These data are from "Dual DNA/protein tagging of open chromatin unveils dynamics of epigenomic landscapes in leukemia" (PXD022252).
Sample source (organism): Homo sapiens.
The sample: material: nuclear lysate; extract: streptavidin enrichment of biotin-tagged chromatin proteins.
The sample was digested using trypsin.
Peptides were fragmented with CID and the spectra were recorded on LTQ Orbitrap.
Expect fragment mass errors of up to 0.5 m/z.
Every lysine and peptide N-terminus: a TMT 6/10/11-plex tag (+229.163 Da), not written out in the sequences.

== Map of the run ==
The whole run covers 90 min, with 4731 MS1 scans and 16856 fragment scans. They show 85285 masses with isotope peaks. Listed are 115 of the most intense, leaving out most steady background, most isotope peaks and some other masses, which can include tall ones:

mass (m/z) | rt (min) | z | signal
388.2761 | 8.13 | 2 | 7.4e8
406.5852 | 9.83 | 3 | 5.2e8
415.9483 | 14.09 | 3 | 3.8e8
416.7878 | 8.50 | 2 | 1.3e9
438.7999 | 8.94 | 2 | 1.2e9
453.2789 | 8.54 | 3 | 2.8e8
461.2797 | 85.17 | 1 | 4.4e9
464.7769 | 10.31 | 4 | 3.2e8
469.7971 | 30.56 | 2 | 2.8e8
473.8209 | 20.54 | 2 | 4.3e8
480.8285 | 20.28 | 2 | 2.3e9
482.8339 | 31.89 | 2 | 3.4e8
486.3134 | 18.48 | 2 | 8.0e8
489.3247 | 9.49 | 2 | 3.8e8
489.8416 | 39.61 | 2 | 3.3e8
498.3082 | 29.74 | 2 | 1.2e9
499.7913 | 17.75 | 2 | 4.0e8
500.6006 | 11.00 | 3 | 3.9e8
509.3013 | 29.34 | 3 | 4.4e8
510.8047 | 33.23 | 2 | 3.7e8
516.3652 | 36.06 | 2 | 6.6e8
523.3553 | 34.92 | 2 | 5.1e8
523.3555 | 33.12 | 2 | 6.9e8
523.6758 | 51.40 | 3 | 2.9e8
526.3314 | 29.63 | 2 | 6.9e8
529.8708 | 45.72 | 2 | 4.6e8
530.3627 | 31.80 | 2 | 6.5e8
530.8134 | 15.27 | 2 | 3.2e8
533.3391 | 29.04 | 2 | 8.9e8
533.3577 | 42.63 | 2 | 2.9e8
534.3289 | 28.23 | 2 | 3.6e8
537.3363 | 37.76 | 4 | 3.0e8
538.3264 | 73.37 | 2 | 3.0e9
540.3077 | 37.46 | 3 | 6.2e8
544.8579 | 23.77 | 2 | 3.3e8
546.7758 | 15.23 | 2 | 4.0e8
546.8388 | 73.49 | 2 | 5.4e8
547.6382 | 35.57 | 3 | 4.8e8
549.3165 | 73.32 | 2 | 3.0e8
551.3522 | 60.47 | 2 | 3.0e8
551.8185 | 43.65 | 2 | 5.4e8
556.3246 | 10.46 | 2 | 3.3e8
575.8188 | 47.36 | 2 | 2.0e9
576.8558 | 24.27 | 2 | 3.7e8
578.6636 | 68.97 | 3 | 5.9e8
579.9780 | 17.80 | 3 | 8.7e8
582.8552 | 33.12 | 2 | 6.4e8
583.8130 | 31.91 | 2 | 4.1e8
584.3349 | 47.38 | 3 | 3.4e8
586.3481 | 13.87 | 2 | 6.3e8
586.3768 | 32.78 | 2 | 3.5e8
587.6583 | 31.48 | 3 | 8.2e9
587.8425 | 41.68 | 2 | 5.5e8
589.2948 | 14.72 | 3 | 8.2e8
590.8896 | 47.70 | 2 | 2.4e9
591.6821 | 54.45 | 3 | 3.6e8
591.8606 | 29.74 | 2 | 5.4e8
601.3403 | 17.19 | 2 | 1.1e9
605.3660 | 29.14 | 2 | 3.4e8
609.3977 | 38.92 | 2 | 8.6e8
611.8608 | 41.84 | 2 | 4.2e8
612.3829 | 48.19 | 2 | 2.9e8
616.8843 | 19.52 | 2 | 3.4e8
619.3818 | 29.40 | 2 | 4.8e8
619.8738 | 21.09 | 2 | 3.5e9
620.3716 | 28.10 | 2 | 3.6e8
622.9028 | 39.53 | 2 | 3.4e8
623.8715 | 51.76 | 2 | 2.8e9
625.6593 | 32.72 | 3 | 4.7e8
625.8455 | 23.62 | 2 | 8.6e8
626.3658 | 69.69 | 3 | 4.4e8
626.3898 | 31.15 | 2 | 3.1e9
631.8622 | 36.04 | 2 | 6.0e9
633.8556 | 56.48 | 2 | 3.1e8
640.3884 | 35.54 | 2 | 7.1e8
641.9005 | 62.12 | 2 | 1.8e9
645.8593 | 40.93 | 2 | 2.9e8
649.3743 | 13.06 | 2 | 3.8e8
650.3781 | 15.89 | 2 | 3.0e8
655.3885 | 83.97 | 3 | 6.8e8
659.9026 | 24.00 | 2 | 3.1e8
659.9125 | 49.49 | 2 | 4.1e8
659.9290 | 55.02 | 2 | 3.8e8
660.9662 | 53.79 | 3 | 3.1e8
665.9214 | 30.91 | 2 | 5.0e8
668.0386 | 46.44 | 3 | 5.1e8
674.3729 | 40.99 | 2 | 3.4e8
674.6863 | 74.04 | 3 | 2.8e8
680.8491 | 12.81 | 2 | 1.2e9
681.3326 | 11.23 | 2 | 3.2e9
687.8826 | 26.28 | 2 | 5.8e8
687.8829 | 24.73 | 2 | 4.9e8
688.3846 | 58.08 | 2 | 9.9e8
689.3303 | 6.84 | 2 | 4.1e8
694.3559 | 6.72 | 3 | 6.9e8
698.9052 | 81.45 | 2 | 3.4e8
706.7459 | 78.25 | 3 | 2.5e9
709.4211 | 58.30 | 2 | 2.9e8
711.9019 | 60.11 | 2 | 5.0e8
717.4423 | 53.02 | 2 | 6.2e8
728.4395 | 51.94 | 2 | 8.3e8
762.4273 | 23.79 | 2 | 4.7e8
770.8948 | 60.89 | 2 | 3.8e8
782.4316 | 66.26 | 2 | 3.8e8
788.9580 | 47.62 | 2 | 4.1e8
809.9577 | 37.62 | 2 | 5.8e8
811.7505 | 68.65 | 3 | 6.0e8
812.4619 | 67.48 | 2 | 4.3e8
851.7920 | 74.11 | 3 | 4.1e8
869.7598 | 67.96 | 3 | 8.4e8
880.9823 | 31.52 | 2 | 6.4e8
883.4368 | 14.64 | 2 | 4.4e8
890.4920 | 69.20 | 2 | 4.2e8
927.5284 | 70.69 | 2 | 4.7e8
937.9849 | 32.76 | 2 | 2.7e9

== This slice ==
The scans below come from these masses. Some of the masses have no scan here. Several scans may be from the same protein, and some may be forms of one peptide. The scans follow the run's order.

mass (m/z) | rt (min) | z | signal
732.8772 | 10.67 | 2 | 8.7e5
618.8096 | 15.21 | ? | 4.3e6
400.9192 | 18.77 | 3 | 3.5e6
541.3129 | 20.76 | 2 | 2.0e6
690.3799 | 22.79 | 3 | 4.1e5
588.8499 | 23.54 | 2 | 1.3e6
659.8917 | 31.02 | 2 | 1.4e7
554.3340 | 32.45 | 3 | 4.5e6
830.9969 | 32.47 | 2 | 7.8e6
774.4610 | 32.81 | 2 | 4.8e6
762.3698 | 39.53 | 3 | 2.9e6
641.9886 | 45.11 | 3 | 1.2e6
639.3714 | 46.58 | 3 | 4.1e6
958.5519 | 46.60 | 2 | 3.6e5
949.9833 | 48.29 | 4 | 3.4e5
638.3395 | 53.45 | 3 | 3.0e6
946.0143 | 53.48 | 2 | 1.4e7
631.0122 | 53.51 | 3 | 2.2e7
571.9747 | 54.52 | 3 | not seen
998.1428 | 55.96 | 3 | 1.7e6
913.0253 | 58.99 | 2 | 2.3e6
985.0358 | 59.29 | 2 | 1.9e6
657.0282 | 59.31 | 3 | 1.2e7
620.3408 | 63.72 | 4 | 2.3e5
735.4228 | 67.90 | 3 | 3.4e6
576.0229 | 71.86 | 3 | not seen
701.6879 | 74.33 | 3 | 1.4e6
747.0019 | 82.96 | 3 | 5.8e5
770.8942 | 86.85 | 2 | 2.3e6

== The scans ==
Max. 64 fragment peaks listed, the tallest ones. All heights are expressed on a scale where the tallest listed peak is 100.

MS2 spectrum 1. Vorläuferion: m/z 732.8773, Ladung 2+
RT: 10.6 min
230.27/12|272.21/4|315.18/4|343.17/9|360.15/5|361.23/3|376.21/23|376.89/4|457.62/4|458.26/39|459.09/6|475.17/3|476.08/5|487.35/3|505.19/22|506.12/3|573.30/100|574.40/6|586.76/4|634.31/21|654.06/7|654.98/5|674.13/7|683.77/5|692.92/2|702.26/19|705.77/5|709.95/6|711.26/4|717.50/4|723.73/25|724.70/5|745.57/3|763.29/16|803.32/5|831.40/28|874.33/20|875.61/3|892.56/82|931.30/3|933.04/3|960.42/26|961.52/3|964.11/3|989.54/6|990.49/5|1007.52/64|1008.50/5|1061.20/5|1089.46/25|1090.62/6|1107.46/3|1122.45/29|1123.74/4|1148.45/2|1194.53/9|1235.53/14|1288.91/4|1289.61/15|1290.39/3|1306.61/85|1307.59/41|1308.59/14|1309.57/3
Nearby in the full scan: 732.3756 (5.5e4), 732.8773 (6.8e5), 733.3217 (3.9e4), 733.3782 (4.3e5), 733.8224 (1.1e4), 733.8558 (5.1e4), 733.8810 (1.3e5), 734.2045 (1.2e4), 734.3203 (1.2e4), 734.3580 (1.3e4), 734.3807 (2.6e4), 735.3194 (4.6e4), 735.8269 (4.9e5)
Candidate: LDDEEEEK - firm, 99%
Source protein: Histone-lysine N-methyltransferase 2B (KMT2B, Q9UMN6)
Identified fragments:
b3	573.30
y5	892.56
y6	1007.52
b2	458.26
y7	1122.45
b5	831.40
b6	960.42
p-H2O²⁺	723.73
b7	1089.46
y1	376.21
y2	505.19
y3	634.31
y5-H2O	874.33
b4	702.26
y4	763.29
b1	343.17
b7 M+1	1090.62
b3 M+1	574.40
b2 M+1	459.09
y6 M+1	1008.50
a5	803.32
a1	315.18
b6 M+1	961.52
y2 M+1	506.12
y2-H2O	487.35

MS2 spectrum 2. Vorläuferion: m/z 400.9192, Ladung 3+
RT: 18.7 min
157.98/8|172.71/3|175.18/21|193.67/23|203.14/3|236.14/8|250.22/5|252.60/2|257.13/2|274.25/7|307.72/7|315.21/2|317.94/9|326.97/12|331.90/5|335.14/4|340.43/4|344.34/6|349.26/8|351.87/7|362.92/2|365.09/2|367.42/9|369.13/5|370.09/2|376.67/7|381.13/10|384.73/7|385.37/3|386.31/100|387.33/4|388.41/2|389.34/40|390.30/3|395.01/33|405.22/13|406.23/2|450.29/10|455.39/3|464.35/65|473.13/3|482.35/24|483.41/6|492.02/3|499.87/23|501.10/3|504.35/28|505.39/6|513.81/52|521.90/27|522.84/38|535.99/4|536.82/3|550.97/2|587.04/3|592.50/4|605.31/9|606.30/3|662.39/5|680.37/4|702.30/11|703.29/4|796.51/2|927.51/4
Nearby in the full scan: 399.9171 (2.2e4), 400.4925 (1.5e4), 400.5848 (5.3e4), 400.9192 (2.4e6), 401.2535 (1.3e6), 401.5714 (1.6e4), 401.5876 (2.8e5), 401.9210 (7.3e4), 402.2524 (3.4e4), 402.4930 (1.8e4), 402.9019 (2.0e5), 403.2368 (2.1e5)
Candidate: RLPTVMVR - firm, 99%
Source protein: Bromodomain-containing protein 8 (BRD8, Q9H0E9)
Identified fragments:
b1	386.31
b6²⁺	464.35
b7²⁺	513.81
p-H2O³⁺	395.01
y4	504.35
b2-NH3	482.35
b1²⁺	193.67
y1	175.18
y3	405.22
y6	702.30
y5	605.31
b4²⁺	349.26
y2	274.25
y6²⁺	351.87
b2-NH3 M+1	483.41
y4 M+1	505.39
b2²⁺	250.22
b1 M+1	387.33
b6	927.51
y6 M+1	703.29
y3²⁺	203.14
y5 M+1	606.30
y2-NH3	257.13
b5	796.51
y3 M+1	406.23

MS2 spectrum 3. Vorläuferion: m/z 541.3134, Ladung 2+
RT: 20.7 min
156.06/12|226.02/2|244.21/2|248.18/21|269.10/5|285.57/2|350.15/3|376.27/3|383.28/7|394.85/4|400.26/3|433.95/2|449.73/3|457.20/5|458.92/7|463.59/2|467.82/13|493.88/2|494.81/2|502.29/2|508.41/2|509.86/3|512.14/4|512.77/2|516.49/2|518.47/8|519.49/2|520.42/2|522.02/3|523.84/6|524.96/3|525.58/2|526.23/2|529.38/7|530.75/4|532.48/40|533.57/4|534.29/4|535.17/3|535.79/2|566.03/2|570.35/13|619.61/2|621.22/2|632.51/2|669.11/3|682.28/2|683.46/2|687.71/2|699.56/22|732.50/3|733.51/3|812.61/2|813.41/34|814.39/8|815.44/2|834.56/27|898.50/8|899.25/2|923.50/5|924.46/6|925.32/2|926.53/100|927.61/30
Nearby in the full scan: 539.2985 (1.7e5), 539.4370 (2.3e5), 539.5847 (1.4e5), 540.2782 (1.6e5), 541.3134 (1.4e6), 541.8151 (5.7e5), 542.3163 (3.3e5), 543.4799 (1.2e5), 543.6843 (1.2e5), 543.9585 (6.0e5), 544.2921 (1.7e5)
Candidate: GIGIENIH - firm, 99%
Source protein: Malignant T-cell-amplified sequence 1 (MCTS1, Q9ULC4) (or a close relative)
Identified fragments:
b7	926.53
p-H2O²⁺	532.48
b6	813.41
b7 M+1	927.61
b5	699.56
b4	570.35
y1	156.06
a7	898.50
b6 M+1	814.39
y3	383.28
b3	457.20
y2	269.10
y4	512.14
b2	400.26

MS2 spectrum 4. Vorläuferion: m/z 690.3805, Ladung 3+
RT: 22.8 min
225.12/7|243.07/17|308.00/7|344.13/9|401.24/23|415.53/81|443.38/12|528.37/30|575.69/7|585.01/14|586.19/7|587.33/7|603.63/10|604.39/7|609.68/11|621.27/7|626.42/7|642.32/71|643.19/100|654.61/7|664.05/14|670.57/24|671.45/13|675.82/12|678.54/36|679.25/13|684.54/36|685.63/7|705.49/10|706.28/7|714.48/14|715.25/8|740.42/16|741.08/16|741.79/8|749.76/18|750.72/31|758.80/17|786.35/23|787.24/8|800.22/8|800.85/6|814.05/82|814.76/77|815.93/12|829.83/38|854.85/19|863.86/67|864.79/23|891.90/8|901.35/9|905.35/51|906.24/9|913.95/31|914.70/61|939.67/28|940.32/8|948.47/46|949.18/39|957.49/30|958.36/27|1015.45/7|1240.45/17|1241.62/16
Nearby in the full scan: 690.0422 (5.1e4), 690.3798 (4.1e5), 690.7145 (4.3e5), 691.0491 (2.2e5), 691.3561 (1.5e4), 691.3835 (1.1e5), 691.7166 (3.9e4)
Candidate: KIEPELDGSAQVTSH - firm, 99%
Source protein: Glucose-6-phosphate isomerase (GPI, P06744)
Identified fragments:
b11²⁺	814.05
b3²⁺	415.53
y6	642.32
b12²⁺	863.86
p-H2O³⁺	684.54
b13²⁺	913.95
b5²⁺	528.37
b14²⁺	957.49
y8	786.35
b10²⁺	749.76
y2	243.07
y12	1240.45
y12 M+1	1241.62
b10-H2O²⁺	741.08
b9²⁺	714.48
b6²⁺	585.01
y4	443.38
b9-H2O²⁺	705.49
y3	344.13
y9	901.35
y8 M+1	787.24
y14²⁺	741.79
b1	587.33
y2-H2O	225.12
y12²⁺	621.27

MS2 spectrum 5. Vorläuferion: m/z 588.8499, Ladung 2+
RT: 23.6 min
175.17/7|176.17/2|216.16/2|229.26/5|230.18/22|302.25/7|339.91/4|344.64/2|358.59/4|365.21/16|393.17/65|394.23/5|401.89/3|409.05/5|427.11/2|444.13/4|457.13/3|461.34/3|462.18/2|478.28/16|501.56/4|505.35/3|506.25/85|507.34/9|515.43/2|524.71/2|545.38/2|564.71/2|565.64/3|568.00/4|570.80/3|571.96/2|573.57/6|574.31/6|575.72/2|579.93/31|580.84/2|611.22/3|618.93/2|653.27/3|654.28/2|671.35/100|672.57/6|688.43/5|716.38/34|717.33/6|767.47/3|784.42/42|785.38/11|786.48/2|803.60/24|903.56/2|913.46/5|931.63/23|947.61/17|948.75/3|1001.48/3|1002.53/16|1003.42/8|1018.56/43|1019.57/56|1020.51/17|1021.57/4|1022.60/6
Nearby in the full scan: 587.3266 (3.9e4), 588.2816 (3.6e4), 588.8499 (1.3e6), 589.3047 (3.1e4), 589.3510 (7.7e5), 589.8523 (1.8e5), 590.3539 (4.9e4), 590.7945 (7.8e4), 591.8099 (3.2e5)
Candidate: YLPLSQAR - firm, 99%
Source protein: Methionine synthase (MTR, Q99707)
Identified fragments:
y6	671.35
b2	506.25
b1	393.17
y7	784.42
b4	716.38
p-H2O²⁺	579.93
b5	803.60
b6	931.63
b7	1002.53
a1	365.21
a2	478.28
y7 M+1	785.38
b2 M+1	507.34
b7 M+1	1003.42
y1	175.17
y5	574.31
b4 M+1	717.33
b6-H2O	913.46
b1 M+1	394.23
a4	688.43
y4-NH3	444.13
y4	461.34
y7-NH3	767.47
y6-H2O	653.27
a6	903.56

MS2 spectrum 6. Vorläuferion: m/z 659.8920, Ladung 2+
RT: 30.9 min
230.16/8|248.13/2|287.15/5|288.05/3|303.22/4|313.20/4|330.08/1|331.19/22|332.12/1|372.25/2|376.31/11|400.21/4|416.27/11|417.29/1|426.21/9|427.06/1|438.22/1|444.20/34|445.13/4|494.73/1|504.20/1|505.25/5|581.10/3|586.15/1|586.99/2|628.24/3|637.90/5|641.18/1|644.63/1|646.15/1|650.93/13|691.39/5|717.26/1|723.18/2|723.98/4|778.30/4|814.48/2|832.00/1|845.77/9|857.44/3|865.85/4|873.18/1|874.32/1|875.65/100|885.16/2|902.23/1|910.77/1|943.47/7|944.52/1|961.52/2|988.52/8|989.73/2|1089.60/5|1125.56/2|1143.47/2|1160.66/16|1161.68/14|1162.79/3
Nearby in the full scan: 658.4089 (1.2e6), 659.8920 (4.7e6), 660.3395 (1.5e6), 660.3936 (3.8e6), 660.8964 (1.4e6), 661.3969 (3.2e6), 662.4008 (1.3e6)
Candidate: TIPSWEK - firm, 99%
Source protein: Zinc finger protein 184 (ZNF184, Q99676)
Identified fragments:
y5	875.65
b2	444.20
b1	331.19
p-H2O²⁺	650.93
y1	376.31
a2	416.27
b2-H2O	426.21
y6	988.52
b6	943.47
y2	505.25
y3	691.39
b2 M+1	445.13
a1	303.22
y4	778.30
b4	628.24
y5-H2O	857.44
b5	814.48
b6 M+1	944.52
b2-H2O M+1	427.06

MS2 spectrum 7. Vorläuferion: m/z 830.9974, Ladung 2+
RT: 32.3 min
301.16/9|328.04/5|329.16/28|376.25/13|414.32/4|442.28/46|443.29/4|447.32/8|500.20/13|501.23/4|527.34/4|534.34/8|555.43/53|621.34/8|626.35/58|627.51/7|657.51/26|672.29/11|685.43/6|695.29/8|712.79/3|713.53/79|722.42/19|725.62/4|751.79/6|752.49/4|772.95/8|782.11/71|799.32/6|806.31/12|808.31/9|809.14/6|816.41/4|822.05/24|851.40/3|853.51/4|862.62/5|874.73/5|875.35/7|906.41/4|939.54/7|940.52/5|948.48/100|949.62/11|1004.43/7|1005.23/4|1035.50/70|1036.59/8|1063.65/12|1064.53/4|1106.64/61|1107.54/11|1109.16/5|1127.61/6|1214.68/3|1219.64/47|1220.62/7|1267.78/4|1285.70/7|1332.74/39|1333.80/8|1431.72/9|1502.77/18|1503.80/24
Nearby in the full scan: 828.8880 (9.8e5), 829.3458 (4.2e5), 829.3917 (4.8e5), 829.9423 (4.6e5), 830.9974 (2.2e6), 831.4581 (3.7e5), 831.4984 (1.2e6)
Candidate: VILASPETSSAK - firm, 99%
Source protein: Nuclear receptor subfamily 2 group C member 2 (NR2C2, P49116)
Identified fragments:
y7	948.48
b5	713.53
y8	1035.50
y9	1106.64
b4	626.35
b3	555.43
y10	1219.64
b2	442.28
y11	1332.74
b1	329.16
p-H2O²⁺	822.05
y5	722.42
y1	376.25
y9 M+1	1107.54
y7 M+1	949.62
a1	301.16
y3	534.34
y4	621.34
y8 M+1	1036.59
y2	447.32
y11 M+1	1333.80
b11	1285.70
b7	939.54
y10 M+1	1220.62
b4 M+1	627.51
a5	685.43
b9	1127.61
b7 M+1	940.52
b11-H2O	1267.78
a2	414.32
a3	527.34
b2 M+1	443.29
b10	1214.68
y6	851.40

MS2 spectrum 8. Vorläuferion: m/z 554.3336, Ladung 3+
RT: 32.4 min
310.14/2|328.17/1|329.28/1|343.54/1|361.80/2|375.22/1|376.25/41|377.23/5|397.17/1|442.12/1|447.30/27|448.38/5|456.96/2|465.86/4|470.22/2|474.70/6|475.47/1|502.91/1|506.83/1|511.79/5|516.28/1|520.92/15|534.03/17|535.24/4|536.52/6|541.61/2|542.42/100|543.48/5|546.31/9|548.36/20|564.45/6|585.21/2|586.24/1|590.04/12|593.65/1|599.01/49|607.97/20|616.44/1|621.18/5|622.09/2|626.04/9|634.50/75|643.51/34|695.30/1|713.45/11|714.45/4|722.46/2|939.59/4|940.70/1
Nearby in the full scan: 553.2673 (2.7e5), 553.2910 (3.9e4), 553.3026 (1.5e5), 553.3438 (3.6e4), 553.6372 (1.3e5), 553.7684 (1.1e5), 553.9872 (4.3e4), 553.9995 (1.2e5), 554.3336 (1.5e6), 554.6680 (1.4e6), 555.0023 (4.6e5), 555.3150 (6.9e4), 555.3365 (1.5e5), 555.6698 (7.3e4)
Same neutral mass as scan 7, in a different charge state and at about the same time. The peaks in common include scan 7's b5, b7, y1 and y2.
Candidate: VILASPETSSAK - firm, 99%
Source protein: Nuclear receptor subfamily 2 group C member 2 (NR2C2, P49116)
Identified fragments:
b11-H2O²⁺	634.50
b10-H2O²⁺	599.01
y1	376.25
b11²⁺	643.51
y2	447.30
p-H2O³⁺	548.36
b10²⁺	607.97
b8²⁺	520.92
b5	713.45
y7²⁺	474.70
b9²⁺	564.45
y2 M+1	448.38
y1 M+1	377.23
b8-H2O²⁺	511.79
b5 M+1	714.45
y7-H2O²⁺	465.86
b7	939.59
b7 M+1	940.70

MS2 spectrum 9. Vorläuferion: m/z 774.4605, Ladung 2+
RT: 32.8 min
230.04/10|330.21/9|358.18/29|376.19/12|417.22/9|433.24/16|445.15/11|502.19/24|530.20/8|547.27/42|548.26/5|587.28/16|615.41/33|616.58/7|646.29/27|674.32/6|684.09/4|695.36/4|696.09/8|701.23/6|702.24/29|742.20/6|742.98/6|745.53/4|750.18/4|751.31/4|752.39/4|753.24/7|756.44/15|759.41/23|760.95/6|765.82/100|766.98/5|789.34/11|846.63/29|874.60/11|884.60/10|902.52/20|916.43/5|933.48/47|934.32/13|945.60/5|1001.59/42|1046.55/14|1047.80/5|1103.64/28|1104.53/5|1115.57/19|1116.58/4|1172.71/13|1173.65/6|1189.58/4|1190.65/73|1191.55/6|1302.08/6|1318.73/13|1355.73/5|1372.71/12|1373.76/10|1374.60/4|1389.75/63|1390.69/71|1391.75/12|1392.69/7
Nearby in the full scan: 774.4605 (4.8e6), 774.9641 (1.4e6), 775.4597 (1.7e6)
Candidate: QSGLSSLVNGK - firm, 99%
Source protein: Isoform Beta of E3 ubiquitin-protein ligase TRIM33 (TRIM33, Q9UPN9-2) (or a close relative)
Identified fragments:
p-H2O²⁺	765.82
y10	1190.65
y7	933.48
y3	547.27
b8	1001.59
b4	615.41
y6	846.63
b5	702.24
b1	358.18
y9	1103.64
y4	646.29
b3	502.19
y5	759.41
b7	902.52
b9	1115.57
y2	433.24
a4	587.28
y8	1046.55
y7 M+1	934.32
b10 or y10-H2O	1172.71
y1	376.19
b2	445.15
b6	789.34
a1	330.21
a2	417.22
y3-NH3	530.20
b4 M+1	616.58
a5	674.32
y10 M+1	1191.55
y9 M+1	1104.53
y3 M+1	548.26
y7-NH3	916.43
b9 M+1	1116.58

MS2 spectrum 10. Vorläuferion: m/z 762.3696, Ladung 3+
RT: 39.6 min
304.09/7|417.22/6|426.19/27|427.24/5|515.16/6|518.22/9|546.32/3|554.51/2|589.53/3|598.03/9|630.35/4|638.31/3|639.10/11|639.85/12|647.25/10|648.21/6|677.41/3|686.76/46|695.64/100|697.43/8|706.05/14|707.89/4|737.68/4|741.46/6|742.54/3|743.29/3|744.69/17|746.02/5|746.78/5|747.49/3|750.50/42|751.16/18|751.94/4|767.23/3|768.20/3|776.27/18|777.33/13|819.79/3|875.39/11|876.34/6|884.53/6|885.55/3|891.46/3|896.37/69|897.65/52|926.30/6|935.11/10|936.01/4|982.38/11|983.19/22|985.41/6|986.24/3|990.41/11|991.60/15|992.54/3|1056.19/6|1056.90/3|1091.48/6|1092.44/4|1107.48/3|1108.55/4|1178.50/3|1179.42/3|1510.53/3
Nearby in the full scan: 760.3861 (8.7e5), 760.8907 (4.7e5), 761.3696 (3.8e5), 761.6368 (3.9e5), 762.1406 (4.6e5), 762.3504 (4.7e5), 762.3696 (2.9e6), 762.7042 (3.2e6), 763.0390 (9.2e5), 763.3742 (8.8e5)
Candidate: PVPDEEPNSTDVEETLER - firm, 99%
Source protein: Tropomodulin-1 (TMOD1, P28289)
Identified fragments:
y12²⁺	695.64
b6	896.37
y12-H2O²⁺ or y12-NH3²⁺	686.76
b2	426.19
y6	776.27
b16²⁺	991.60
b11²⁺	706.05
b16-H2O²⁺	982.38
y7	875.39
b10-H2O²⁺	639.10
y8	990.41
b15²⁺	935.11
y5	647.25
b9²⁺	598.03
y4	518.22
y2	304.09
b14²⁺	884.53
y7 M+1	876.34
y9	1091.48
y3	417.22
b2 M+1	427.24
y9 M+1	1092.44
b13²⁺	819.79
b8	1107.48
b4	638.31
b5	767.23
y9²⁺	546.32
y10	1178.50

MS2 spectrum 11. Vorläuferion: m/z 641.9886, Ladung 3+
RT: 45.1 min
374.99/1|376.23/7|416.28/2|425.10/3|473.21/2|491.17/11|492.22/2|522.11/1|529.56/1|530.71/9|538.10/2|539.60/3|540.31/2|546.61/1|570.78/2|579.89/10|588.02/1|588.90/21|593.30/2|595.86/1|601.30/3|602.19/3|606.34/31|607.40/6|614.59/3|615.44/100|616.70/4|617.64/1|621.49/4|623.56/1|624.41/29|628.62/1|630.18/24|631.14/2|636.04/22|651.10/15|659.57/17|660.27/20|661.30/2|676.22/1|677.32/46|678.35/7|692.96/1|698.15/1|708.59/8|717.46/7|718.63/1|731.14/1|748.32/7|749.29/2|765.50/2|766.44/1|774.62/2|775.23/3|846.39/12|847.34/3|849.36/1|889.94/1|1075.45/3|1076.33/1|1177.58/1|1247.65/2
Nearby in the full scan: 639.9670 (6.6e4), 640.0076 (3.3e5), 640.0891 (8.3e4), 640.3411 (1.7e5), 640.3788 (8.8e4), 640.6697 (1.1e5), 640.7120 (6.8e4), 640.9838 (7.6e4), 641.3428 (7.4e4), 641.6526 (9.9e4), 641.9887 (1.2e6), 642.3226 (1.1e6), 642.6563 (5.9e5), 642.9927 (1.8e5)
Candidate: LGEMWNN[Deamidated]TAADDK - tentative, 55%; alternatively LGEMWN[Deamidated]NTAADDK - tentative, 45%
Source protein: High mobility group protein B1 (HMGB1, P09429) (or a close relative)
Identified fragments (best match):
b9-H2O²⁺	615.44
y4	677.32
y3	606.34
b9²⁺	624.41
p-H2O³⁺	636.04
b8²⁺	588.90
b10²⁺	659.57
b10-H2O²⁺	651.10
b5	846.39
y2	491.17
b8-H2O²⁺	579.89
y8-H2O²⁺	530.71
y4 M+1	678.35
y5	748.32
y1	376.23
b11²⁺	717.46
y3 M+1	607.40
y8²⁺	539.60
y6²⁺	425.10
b5 M+1	847.34
b7	1075.45
y6-H2O²⁺	416.28
y2 M+1	492.22
y5 M+1	749.29
b7 M+1	1076.33
y6	849.36

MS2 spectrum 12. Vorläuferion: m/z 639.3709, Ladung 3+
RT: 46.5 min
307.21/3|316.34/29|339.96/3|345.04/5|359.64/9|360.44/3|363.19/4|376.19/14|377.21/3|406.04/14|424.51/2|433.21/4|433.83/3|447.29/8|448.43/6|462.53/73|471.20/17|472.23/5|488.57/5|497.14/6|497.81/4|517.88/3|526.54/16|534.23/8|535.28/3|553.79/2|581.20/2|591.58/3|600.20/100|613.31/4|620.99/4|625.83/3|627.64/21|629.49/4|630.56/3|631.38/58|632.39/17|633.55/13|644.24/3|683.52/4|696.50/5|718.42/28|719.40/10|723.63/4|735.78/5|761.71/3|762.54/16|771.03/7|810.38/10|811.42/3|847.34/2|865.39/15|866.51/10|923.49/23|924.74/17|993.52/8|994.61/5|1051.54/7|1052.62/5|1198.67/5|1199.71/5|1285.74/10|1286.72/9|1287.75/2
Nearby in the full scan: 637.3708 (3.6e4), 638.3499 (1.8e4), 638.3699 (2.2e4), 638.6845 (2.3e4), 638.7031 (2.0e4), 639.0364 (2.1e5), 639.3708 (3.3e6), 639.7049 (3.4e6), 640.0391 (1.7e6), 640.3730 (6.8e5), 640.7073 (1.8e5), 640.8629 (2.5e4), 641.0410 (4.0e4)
Candidate: QLPQNIQFSPSAK - firm, 99%
Source protein: NEDD8-activating enzyme E1 catalytic subunit (UBA3, Q8TBC4)
Identified fragments:
b8²⁺	600.20
b6²⁺	462.53
y4	631.38
y4²⁺	316.34
y5	718.42
b6	923.49
y4 M+1	632.39
b2	471.20
b7²⁺	526.54
y6	865.39
y1	376.19
y5 M+1	719.40
y6 M+1	866.51
b5	810.38
b9	1285.74
y5²⁺	359.64
b9 M+1	1286.72
y3	534.23
y2	447.29
y7	993.52
b7	1051.54
y7²⁺	497.14
b7 M+1	1052.62
y7 M+1	994.61
b4	696.50
b2 M+1	472.23
b8	1198.67
y4-H2O	613.31
y6²⁺	433.21
y3 M+1	535.28
y1 M+1	377.21
b5 M+1	811.42
y8²⁺	553.79

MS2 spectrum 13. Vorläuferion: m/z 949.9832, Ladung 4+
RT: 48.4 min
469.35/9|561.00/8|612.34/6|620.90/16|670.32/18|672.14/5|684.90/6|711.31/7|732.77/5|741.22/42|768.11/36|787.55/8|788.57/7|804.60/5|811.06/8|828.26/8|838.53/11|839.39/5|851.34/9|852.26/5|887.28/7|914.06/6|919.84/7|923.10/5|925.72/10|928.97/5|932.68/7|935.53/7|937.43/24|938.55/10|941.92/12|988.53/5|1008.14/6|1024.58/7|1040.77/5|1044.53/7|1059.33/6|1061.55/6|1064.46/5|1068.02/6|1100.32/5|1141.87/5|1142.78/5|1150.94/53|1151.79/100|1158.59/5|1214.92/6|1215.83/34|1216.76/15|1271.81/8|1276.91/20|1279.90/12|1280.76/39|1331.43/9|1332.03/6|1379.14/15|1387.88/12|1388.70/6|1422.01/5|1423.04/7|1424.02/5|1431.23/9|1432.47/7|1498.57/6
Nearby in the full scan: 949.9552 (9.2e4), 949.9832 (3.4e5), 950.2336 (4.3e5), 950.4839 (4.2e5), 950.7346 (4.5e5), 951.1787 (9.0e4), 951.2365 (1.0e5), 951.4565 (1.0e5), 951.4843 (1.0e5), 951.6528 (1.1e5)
Candidate: ITPEPAVSNTEEPSTTSTASNYPDVLTRPSLHR - good, 90%
Source protein: Nuclear pore complex protein Nup153 (NUP153, P49790)
Identified fragments:
y21²⁺	1150.94
b7	937.43
b4	670.32
y23²⁺	1279.90
b6	838.53
b7 M+1	938.55
b7²⁺	469.35
y14²⁺	828.26
b8	1024.58
y9-NH3	1061.55
y18²⁺	1008.14
y16²⁺	914.06
b6 M+1	839.39

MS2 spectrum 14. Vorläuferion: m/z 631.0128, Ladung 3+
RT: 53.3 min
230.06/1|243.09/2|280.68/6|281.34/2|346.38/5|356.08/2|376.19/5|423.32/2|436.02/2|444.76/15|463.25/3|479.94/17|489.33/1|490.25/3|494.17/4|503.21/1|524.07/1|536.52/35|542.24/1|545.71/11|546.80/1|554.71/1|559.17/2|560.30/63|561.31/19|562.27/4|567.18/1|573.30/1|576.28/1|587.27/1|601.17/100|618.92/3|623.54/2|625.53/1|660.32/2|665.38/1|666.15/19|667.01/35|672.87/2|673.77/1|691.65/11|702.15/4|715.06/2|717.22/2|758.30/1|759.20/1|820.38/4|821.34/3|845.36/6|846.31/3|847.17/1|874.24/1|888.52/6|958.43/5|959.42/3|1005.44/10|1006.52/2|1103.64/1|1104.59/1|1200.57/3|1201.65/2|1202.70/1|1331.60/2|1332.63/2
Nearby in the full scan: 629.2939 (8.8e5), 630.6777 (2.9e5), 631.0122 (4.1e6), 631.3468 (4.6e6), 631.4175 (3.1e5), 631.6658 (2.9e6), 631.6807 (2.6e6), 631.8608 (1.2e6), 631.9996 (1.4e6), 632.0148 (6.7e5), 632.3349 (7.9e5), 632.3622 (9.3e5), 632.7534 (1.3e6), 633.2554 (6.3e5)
Candidate: GSDEVQILEMPSK - firm, 99%
Source protein: Guanine nucleotide-binding protein subunit beta-like protein 1 (GNB1L, Q9BYB4)
Identified fragments:
b9²⁺	601.17
y3	560.30
b8²⁺	536.52
y3 M+1	561.31
b10²⁺	666.15
b7²⁺	479.94
y3²⁺	280.68
b6	845.36
y1	376.19
y4²⁺	346.38
b7	958.43
y5	820.38
y10²⁺	702.15
b7 M+1	959.42
b9	1200.57
y2	463.25
b6 M+1	846.31
y5 M+1	821.34
b9 M+1	1201.65
b2-H2O	356.08
b10	1331.60

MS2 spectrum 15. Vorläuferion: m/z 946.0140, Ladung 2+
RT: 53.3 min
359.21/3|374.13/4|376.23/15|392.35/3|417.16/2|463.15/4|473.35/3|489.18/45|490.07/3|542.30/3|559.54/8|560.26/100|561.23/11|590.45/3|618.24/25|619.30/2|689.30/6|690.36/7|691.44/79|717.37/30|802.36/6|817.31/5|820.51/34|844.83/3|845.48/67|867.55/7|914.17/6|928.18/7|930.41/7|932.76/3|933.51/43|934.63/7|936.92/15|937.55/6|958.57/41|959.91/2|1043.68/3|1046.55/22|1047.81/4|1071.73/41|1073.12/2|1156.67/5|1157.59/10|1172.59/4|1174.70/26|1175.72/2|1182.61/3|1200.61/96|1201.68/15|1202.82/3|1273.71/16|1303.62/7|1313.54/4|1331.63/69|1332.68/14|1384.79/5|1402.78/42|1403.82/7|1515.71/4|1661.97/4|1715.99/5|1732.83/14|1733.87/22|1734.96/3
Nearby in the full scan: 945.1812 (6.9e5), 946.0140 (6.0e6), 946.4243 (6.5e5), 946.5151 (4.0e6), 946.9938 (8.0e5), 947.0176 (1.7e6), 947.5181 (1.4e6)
Same neutral mass as scan 14, at another charge and at about the same time. Shared peaks include scan 14's b6, b7, b9, b10, y1, y2, y3 and y5.
Candidate: GSDEVQILEMPSK - firm, 99%
Source protein: Guanine nucleotide-binding protein subunit beta-like protein 1 (GNB1L, Q9BYB4)
Identified fragments:
y3	560.26
b9	1200.61
y4	691.44
b10	1331.63
b6	845.48
b3	489.18
y6	933.51
y10	1402.78
b7	958.57
b8	1071.73
y5	820.51
b5	717.37
y8	1174.70
b4	618.24
y7	1046.55
y9	1273.71
b9 M+1	1201.68
p-H2O²⁺	936.92
y1	376.23
b10 M+1	1332.68
y3 M+1	561.23
y8-NH3	1157.59
a7	930.41
a10	1303.62
y6 M+1	934.63
y10 M+1	1403.82
y5-H2O	802.36
a5	689.30
y10-H2O	1384.79
a6	817.31
y8-H2O	1156.67
b12	1515.71
y2	463.15
a9	1172.59
b2	374.13
y3-H2O	542.30
y1-NH3	359.21
b9-H2O	1182.61
b3 M+1	490.07
a8	1043.68
y8 M+1	1175.72
b4 M+1	619.30

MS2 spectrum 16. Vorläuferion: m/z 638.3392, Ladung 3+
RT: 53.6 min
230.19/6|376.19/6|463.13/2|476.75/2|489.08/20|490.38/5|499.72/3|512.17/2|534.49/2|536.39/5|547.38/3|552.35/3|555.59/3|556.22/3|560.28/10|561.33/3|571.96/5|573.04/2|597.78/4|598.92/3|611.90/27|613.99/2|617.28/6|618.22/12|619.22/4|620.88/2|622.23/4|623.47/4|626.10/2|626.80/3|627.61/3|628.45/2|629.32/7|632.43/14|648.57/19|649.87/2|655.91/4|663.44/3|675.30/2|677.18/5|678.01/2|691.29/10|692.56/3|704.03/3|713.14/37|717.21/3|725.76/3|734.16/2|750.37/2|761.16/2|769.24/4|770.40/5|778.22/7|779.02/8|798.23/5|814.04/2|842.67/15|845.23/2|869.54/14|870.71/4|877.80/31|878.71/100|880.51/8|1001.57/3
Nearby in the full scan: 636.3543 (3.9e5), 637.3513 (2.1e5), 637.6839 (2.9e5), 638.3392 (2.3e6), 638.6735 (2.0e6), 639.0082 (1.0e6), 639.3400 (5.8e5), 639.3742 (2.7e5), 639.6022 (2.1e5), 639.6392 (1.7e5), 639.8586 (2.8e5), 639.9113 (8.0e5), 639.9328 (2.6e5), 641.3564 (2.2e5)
Compared with scan 14, this peptide measures about 21.98 Da heavier. Shared peaks include that scan's y1 and y3. Moved by the same mass, divided by the ion's charge: scan 14's b9²⁺ to 611.90, y10²⁺ to 713.14.
Candidate: GSDEVQILEMPSK and a sodium ion in place of a proton (+21.982 Da), position not fixed by the fragments - good, 90%
Source protein: Guanine nucleotide-binding protein subunit beta-like protein 1 (GNB1L, Q9BYB4)
Identified fragments:
y10²⁺	713.14
b9²⁺	611.90
b3	489.08
y9²⁺	648.57
p-H2O³⁺	632.43
b4	618.22
y3	560.28
y4	691.29
y1	376.19
y11²⁺	770.40
b4 M+1	619.22
y3 M+1	561.33
b5	717.21
b11²⁺	725.76
y12²⁺	814.04

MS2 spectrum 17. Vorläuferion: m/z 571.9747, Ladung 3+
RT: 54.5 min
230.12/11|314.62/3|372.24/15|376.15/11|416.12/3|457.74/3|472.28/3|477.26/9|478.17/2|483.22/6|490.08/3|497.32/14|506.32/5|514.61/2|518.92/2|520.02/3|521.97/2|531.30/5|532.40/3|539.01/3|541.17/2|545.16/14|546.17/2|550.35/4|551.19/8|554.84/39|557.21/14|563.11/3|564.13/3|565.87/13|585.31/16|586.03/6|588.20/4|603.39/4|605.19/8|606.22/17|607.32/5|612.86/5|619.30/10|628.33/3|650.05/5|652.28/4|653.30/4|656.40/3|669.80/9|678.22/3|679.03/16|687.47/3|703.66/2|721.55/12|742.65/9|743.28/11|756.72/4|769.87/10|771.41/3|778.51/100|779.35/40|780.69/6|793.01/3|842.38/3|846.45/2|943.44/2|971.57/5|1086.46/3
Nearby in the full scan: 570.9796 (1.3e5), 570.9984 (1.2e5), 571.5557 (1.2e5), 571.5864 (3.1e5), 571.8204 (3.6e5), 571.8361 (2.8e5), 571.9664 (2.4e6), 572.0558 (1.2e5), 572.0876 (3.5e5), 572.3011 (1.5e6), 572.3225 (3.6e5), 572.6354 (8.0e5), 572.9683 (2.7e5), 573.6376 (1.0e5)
Candidate: not identified

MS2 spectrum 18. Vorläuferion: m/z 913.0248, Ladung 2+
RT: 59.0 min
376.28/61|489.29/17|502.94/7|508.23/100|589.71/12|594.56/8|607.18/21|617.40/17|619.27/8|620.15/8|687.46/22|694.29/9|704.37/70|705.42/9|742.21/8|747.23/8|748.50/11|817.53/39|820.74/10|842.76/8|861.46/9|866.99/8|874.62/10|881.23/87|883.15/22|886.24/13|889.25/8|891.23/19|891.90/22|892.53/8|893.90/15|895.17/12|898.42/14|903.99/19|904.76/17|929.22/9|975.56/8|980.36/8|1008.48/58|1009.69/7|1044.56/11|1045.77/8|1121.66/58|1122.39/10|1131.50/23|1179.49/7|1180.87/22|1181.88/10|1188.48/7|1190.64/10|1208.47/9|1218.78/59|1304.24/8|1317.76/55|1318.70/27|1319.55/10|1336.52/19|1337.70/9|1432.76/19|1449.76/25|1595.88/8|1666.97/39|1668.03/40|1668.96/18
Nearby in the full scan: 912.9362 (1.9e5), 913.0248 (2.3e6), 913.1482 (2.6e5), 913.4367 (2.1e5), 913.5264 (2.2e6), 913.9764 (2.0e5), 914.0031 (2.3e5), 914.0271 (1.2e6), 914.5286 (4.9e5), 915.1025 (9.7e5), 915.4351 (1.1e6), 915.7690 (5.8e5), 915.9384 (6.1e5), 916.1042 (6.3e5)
Candidate: YDVSSQVISQLK - firm, 99%
Source protein: Phosphatidylinositol 4,5-bisphosphate 3-kinase catalytic subunit gamma isoform (PIK3CG, P48736)
Identified fragments:
b2	508.23
y4	704.37
y1	376.28
y9	1218.78
b7	1008.48
b8	1121.66
y10	1317.76
y5	817.53
y10 M+1	1318.70
b11	1449.76
y4-NH3	687.46
b3	607.18
p-H2O²⁺	903.99
y11	1432.76
b10	1336.52
y3	617.40
y2	489.29
y7	1044.56
b9-H2O	1190.64
b9	1208.47
y4 M+1	705.42
b10 M+1	1337.70
b4	694.29
a7	980.36
b6-NH3	892.53

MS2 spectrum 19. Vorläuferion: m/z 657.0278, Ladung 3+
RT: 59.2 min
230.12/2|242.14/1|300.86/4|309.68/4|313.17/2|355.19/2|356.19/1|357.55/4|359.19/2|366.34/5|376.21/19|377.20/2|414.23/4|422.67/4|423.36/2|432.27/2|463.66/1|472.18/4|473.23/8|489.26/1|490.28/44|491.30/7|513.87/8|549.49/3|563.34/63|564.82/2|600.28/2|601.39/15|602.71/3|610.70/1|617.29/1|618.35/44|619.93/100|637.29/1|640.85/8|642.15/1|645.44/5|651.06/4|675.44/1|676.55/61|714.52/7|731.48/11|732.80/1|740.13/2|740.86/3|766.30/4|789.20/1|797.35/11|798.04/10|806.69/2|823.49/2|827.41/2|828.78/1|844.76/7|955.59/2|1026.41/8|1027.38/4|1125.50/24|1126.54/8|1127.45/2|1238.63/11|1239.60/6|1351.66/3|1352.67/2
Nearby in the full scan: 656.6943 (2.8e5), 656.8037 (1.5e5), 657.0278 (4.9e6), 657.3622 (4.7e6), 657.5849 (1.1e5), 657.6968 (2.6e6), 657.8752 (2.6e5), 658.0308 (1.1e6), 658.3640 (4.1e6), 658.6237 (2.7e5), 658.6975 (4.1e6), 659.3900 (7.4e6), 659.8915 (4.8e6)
Candidate: EYDEPYVLLQNK - firm, 99%
Source protein: ATP-binding cassette sub-family C member 4 (ABCC4, O15439)
Identified fragments:
b8²⁺	619.93
b7²⁺	563.34
b9²⁺	676.55
y2	490.28
y3	618.35
b7	1125.50
y1	376.21
y3-NH3	601.39
y4	731.48
b8	1238.63
b11²⁺	797.35
b7 M+1	1126.54
b6	1026.41
b6²⁺	513.87
y2-NH3	473.23
y2 M+1	491.30
b8 M+1	1239.60
y4²⁺	366.34
b4	766.30
y5²⁺	422.67
p-H2O³⁺	651.06
b6 M+1	1027.38
y3²⁺	309.68
b9	1351.66
b10²⁺	740.86
y3-H2O	600.28
y5-NH3	827.41
y1 M+1	377.20
b9 M+1	1352.67
b3	637.29

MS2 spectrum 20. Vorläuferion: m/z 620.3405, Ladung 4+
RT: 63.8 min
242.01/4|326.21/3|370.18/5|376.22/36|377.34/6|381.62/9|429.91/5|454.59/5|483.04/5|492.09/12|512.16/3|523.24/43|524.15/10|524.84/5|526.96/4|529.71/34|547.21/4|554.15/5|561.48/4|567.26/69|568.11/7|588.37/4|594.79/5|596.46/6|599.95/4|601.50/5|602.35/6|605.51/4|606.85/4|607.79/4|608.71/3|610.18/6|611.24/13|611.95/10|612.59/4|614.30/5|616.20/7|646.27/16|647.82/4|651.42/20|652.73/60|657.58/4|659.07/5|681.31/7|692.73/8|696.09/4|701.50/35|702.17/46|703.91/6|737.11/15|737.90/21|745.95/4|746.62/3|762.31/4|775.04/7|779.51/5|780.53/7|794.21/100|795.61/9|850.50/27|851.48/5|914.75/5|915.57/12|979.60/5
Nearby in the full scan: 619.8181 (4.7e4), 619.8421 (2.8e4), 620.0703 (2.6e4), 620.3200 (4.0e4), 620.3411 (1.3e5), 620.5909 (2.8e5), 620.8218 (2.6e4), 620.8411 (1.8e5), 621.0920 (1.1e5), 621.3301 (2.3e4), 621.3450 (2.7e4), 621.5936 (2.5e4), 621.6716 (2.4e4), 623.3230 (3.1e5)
Candidate: no peptide assigned

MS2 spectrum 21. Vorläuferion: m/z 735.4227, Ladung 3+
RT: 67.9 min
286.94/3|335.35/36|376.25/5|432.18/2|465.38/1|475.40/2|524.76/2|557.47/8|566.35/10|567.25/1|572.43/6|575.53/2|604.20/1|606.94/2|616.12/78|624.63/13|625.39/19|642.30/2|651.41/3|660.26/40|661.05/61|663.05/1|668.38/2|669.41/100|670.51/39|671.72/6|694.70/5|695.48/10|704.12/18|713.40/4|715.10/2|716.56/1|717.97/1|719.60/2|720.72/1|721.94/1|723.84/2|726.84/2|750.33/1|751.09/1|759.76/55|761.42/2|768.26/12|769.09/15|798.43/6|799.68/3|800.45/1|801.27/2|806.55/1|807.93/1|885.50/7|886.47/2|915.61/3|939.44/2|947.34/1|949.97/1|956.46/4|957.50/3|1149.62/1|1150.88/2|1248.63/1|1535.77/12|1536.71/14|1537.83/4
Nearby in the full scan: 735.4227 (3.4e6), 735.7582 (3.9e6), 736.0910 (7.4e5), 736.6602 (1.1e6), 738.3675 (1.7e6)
Candidate: TTPLASFTTVASEPPVK - firm, 99%
Source protein: Bromodomain-containing protein 8 (BRD8, Q9H0E9)
Identified fragments:
y4	669.41
b10-H2O²⁺	616.12
b13-H2O²⁺	759.76
b11²⁺	660.26
y4 M+1	670.51
y4²⁺	335.35
b12²⁺	704.12
b13 M+1	1536.71
b10²⁺	624.63
b13	1535.77
b13²⁺	768.26
b9-H2O²⁺	566.35
y6	885.50
y5	798.43
y3	572.43
y1	376.25
b5	713.40
y7	956.46
y3²⁺	286.94
y2	475.40
y6 M+1	886.47
b2	432.18
b9	1149.62
b10	1248.63

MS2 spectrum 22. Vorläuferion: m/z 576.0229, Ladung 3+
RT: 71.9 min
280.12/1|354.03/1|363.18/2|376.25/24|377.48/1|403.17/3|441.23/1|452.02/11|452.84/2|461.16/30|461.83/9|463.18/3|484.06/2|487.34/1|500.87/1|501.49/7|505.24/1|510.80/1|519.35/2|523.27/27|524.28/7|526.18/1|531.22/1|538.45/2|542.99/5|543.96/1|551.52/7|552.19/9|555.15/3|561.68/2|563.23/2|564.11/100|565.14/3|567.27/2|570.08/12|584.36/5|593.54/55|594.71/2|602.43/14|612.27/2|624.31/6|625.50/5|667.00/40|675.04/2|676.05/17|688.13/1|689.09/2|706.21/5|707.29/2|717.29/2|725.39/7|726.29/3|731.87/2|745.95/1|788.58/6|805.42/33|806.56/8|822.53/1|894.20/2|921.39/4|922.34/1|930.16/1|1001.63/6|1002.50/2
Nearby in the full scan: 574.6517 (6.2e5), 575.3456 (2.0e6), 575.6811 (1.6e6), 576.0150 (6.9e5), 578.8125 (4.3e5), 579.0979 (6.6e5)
Candidate: LVTYVPVTTFK - firm, 99%
Source protein: Large ribosomal subunit protein eL31 (RPL31, P62899)
Identified fragments:
b9-H2O²⁺	593.54
b10-H2O²⁺	667.00
b5	805.42
y6²⁺	461.16
y2	523.27
y1	376.25
b10²⁺	676.05
b9²⁺	602.43
p-H2O³⁺	570.08
b6²⁺	452.02
b8²⁺	552.19
b5 M+1	806.56
y4	725.39
b7²⁺	501.49
y2 M+1	524.28
y3	624.31
b7	1001.63
y6	921.39
y4 M+1	726.29
b5²⁺	403.17
b7 M+1	1002.50
y6 M+1	922.34

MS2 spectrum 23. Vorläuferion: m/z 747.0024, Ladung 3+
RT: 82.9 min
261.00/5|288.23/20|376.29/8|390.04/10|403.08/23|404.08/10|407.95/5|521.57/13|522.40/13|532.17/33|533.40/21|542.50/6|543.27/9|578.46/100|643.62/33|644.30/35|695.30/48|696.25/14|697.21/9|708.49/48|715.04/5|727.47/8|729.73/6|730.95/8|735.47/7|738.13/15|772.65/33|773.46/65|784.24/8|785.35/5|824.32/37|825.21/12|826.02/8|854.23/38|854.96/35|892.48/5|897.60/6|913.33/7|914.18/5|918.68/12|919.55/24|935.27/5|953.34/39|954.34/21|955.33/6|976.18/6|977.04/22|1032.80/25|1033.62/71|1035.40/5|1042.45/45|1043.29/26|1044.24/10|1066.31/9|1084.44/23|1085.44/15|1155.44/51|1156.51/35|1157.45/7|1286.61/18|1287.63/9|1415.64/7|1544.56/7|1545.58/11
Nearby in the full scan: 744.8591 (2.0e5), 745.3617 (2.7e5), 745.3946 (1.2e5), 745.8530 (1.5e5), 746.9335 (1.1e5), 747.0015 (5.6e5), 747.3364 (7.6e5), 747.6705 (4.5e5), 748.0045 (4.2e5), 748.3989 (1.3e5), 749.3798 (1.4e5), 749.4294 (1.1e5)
Candidate: DEYFEEIMEEYEDIR - firm, 99%
Source protein: Methionine synthase (MTR, Q99707)
Identified fragments:
b7²⁺	578.46
b7	1155.44
y5	695.30
b9²⁺	708.49
b6	1042.45
y7	953.34
b11²⁺	854.23
y6	824.32
b7 M+1	1156.51
y4	532.17
b10²⁺	772.65
b8²⁺	643.62
b6 M+1	1043.29
b14²⁺	1032.80
y8	1084.44
y3	403.08
y7 M+1	954.34
y2	288.23
b8	1286.61
y8 M+1	1085.44
y5 M+1	696.25
y6 M+1	825.21
b12²⁺	918.68
b8 M+1	1287.63
b4	784.24
b9	1415.64
b5	913.33
b10	1544.56
b5 M+1	914.18
y7-H2O	935.27

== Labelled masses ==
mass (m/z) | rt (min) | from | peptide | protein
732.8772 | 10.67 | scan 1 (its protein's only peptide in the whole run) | LDDEEEEK | KMT2B (rests on one peptide)
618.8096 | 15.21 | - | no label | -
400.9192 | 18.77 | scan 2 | RLPTVMVR | BRD8
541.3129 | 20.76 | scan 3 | GIGIENIH | MCTS1 (or a close relative)
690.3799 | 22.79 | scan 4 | KIEPELDGSAQVTSH | GPI
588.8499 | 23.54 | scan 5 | YLPLSQAR | MTR
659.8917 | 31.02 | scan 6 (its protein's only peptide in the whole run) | TIPSWEK | ZNF184 (rests on one peptide)
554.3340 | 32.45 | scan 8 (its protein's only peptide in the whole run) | VILASPETSSAK | NR2C2 (rests on one peptide)
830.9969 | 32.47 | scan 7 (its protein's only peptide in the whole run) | VILASPETSSAK | NR2C2 (rests on one peptide)
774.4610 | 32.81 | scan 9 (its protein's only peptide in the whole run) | QSGLSSLVNGK | TRIM33 (or a close relative) (rests on one peptide)
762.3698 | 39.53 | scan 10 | PVPDEEPNSTDVEETLER | TMOD1
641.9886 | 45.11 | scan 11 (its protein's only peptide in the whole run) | LGEMWNN[Deamidated]TAADDK (site uncertain) | HMGB1 (or a close relative) (rests on one peptide)
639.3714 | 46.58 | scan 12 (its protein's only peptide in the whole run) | QLPQNIQFSPSAK | UBA3 (rests on one peptide)
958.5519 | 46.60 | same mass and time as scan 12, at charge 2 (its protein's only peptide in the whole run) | QLPQNIQFSPSAK | UBA3 (rests on one peptide)
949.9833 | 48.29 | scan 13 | ITPEPAVSNTEEPSTTSTASNYPDVLTRPSLHR | NUP153
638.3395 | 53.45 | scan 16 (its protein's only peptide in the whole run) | GSDEVQILEMPSK and a sodium ion in place of a proton (+21.982 Da), position not fixed by the fragments | GNB1L (rests on one peptide)
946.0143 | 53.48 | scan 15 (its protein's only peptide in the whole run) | GSDEVQILEMPSK | GNB1L (rests on one peptide)
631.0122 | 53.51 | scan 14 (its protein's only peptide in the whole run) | GSDEVQILEMPSK | GNB1L (rests on one peptide)
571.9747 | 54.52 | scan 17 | no label | -
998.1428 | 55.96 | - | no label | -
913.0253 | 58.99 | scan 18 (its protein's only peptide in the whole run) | YDVSSQVISQLK | PIK3CG (rests on one peptide)
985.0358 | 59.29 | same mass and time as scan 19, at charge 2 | EYDEPYVLLQNK | ABCC4
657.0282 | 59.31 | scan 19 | EYDEPYVLLQNK | ABCC4
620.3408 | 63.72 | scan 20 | no label | -
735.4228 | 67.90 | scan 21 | TTPLASFTTVASEPPVK | BRD8
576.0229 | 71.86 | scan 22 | LVTYVPVTTFK | RPL31
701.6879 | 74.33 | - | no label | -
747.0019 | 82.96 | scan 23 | DEYFEEIMEEYEDIR | MTR
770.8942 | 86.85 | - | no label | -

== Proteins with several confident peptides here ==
- Scans 2 and 21: 2 peptides of Bromodomain-containing protein 8 (BRD8, Q9H0E9). These scans cover residues 179-186 and 279-295 of its 1235 residues.
- Scans 5 and 23: 2 peptides of Methionine synthase (MTR, Q99707). These scans cover residues 903-917 and 929-936 of its 1265 residues.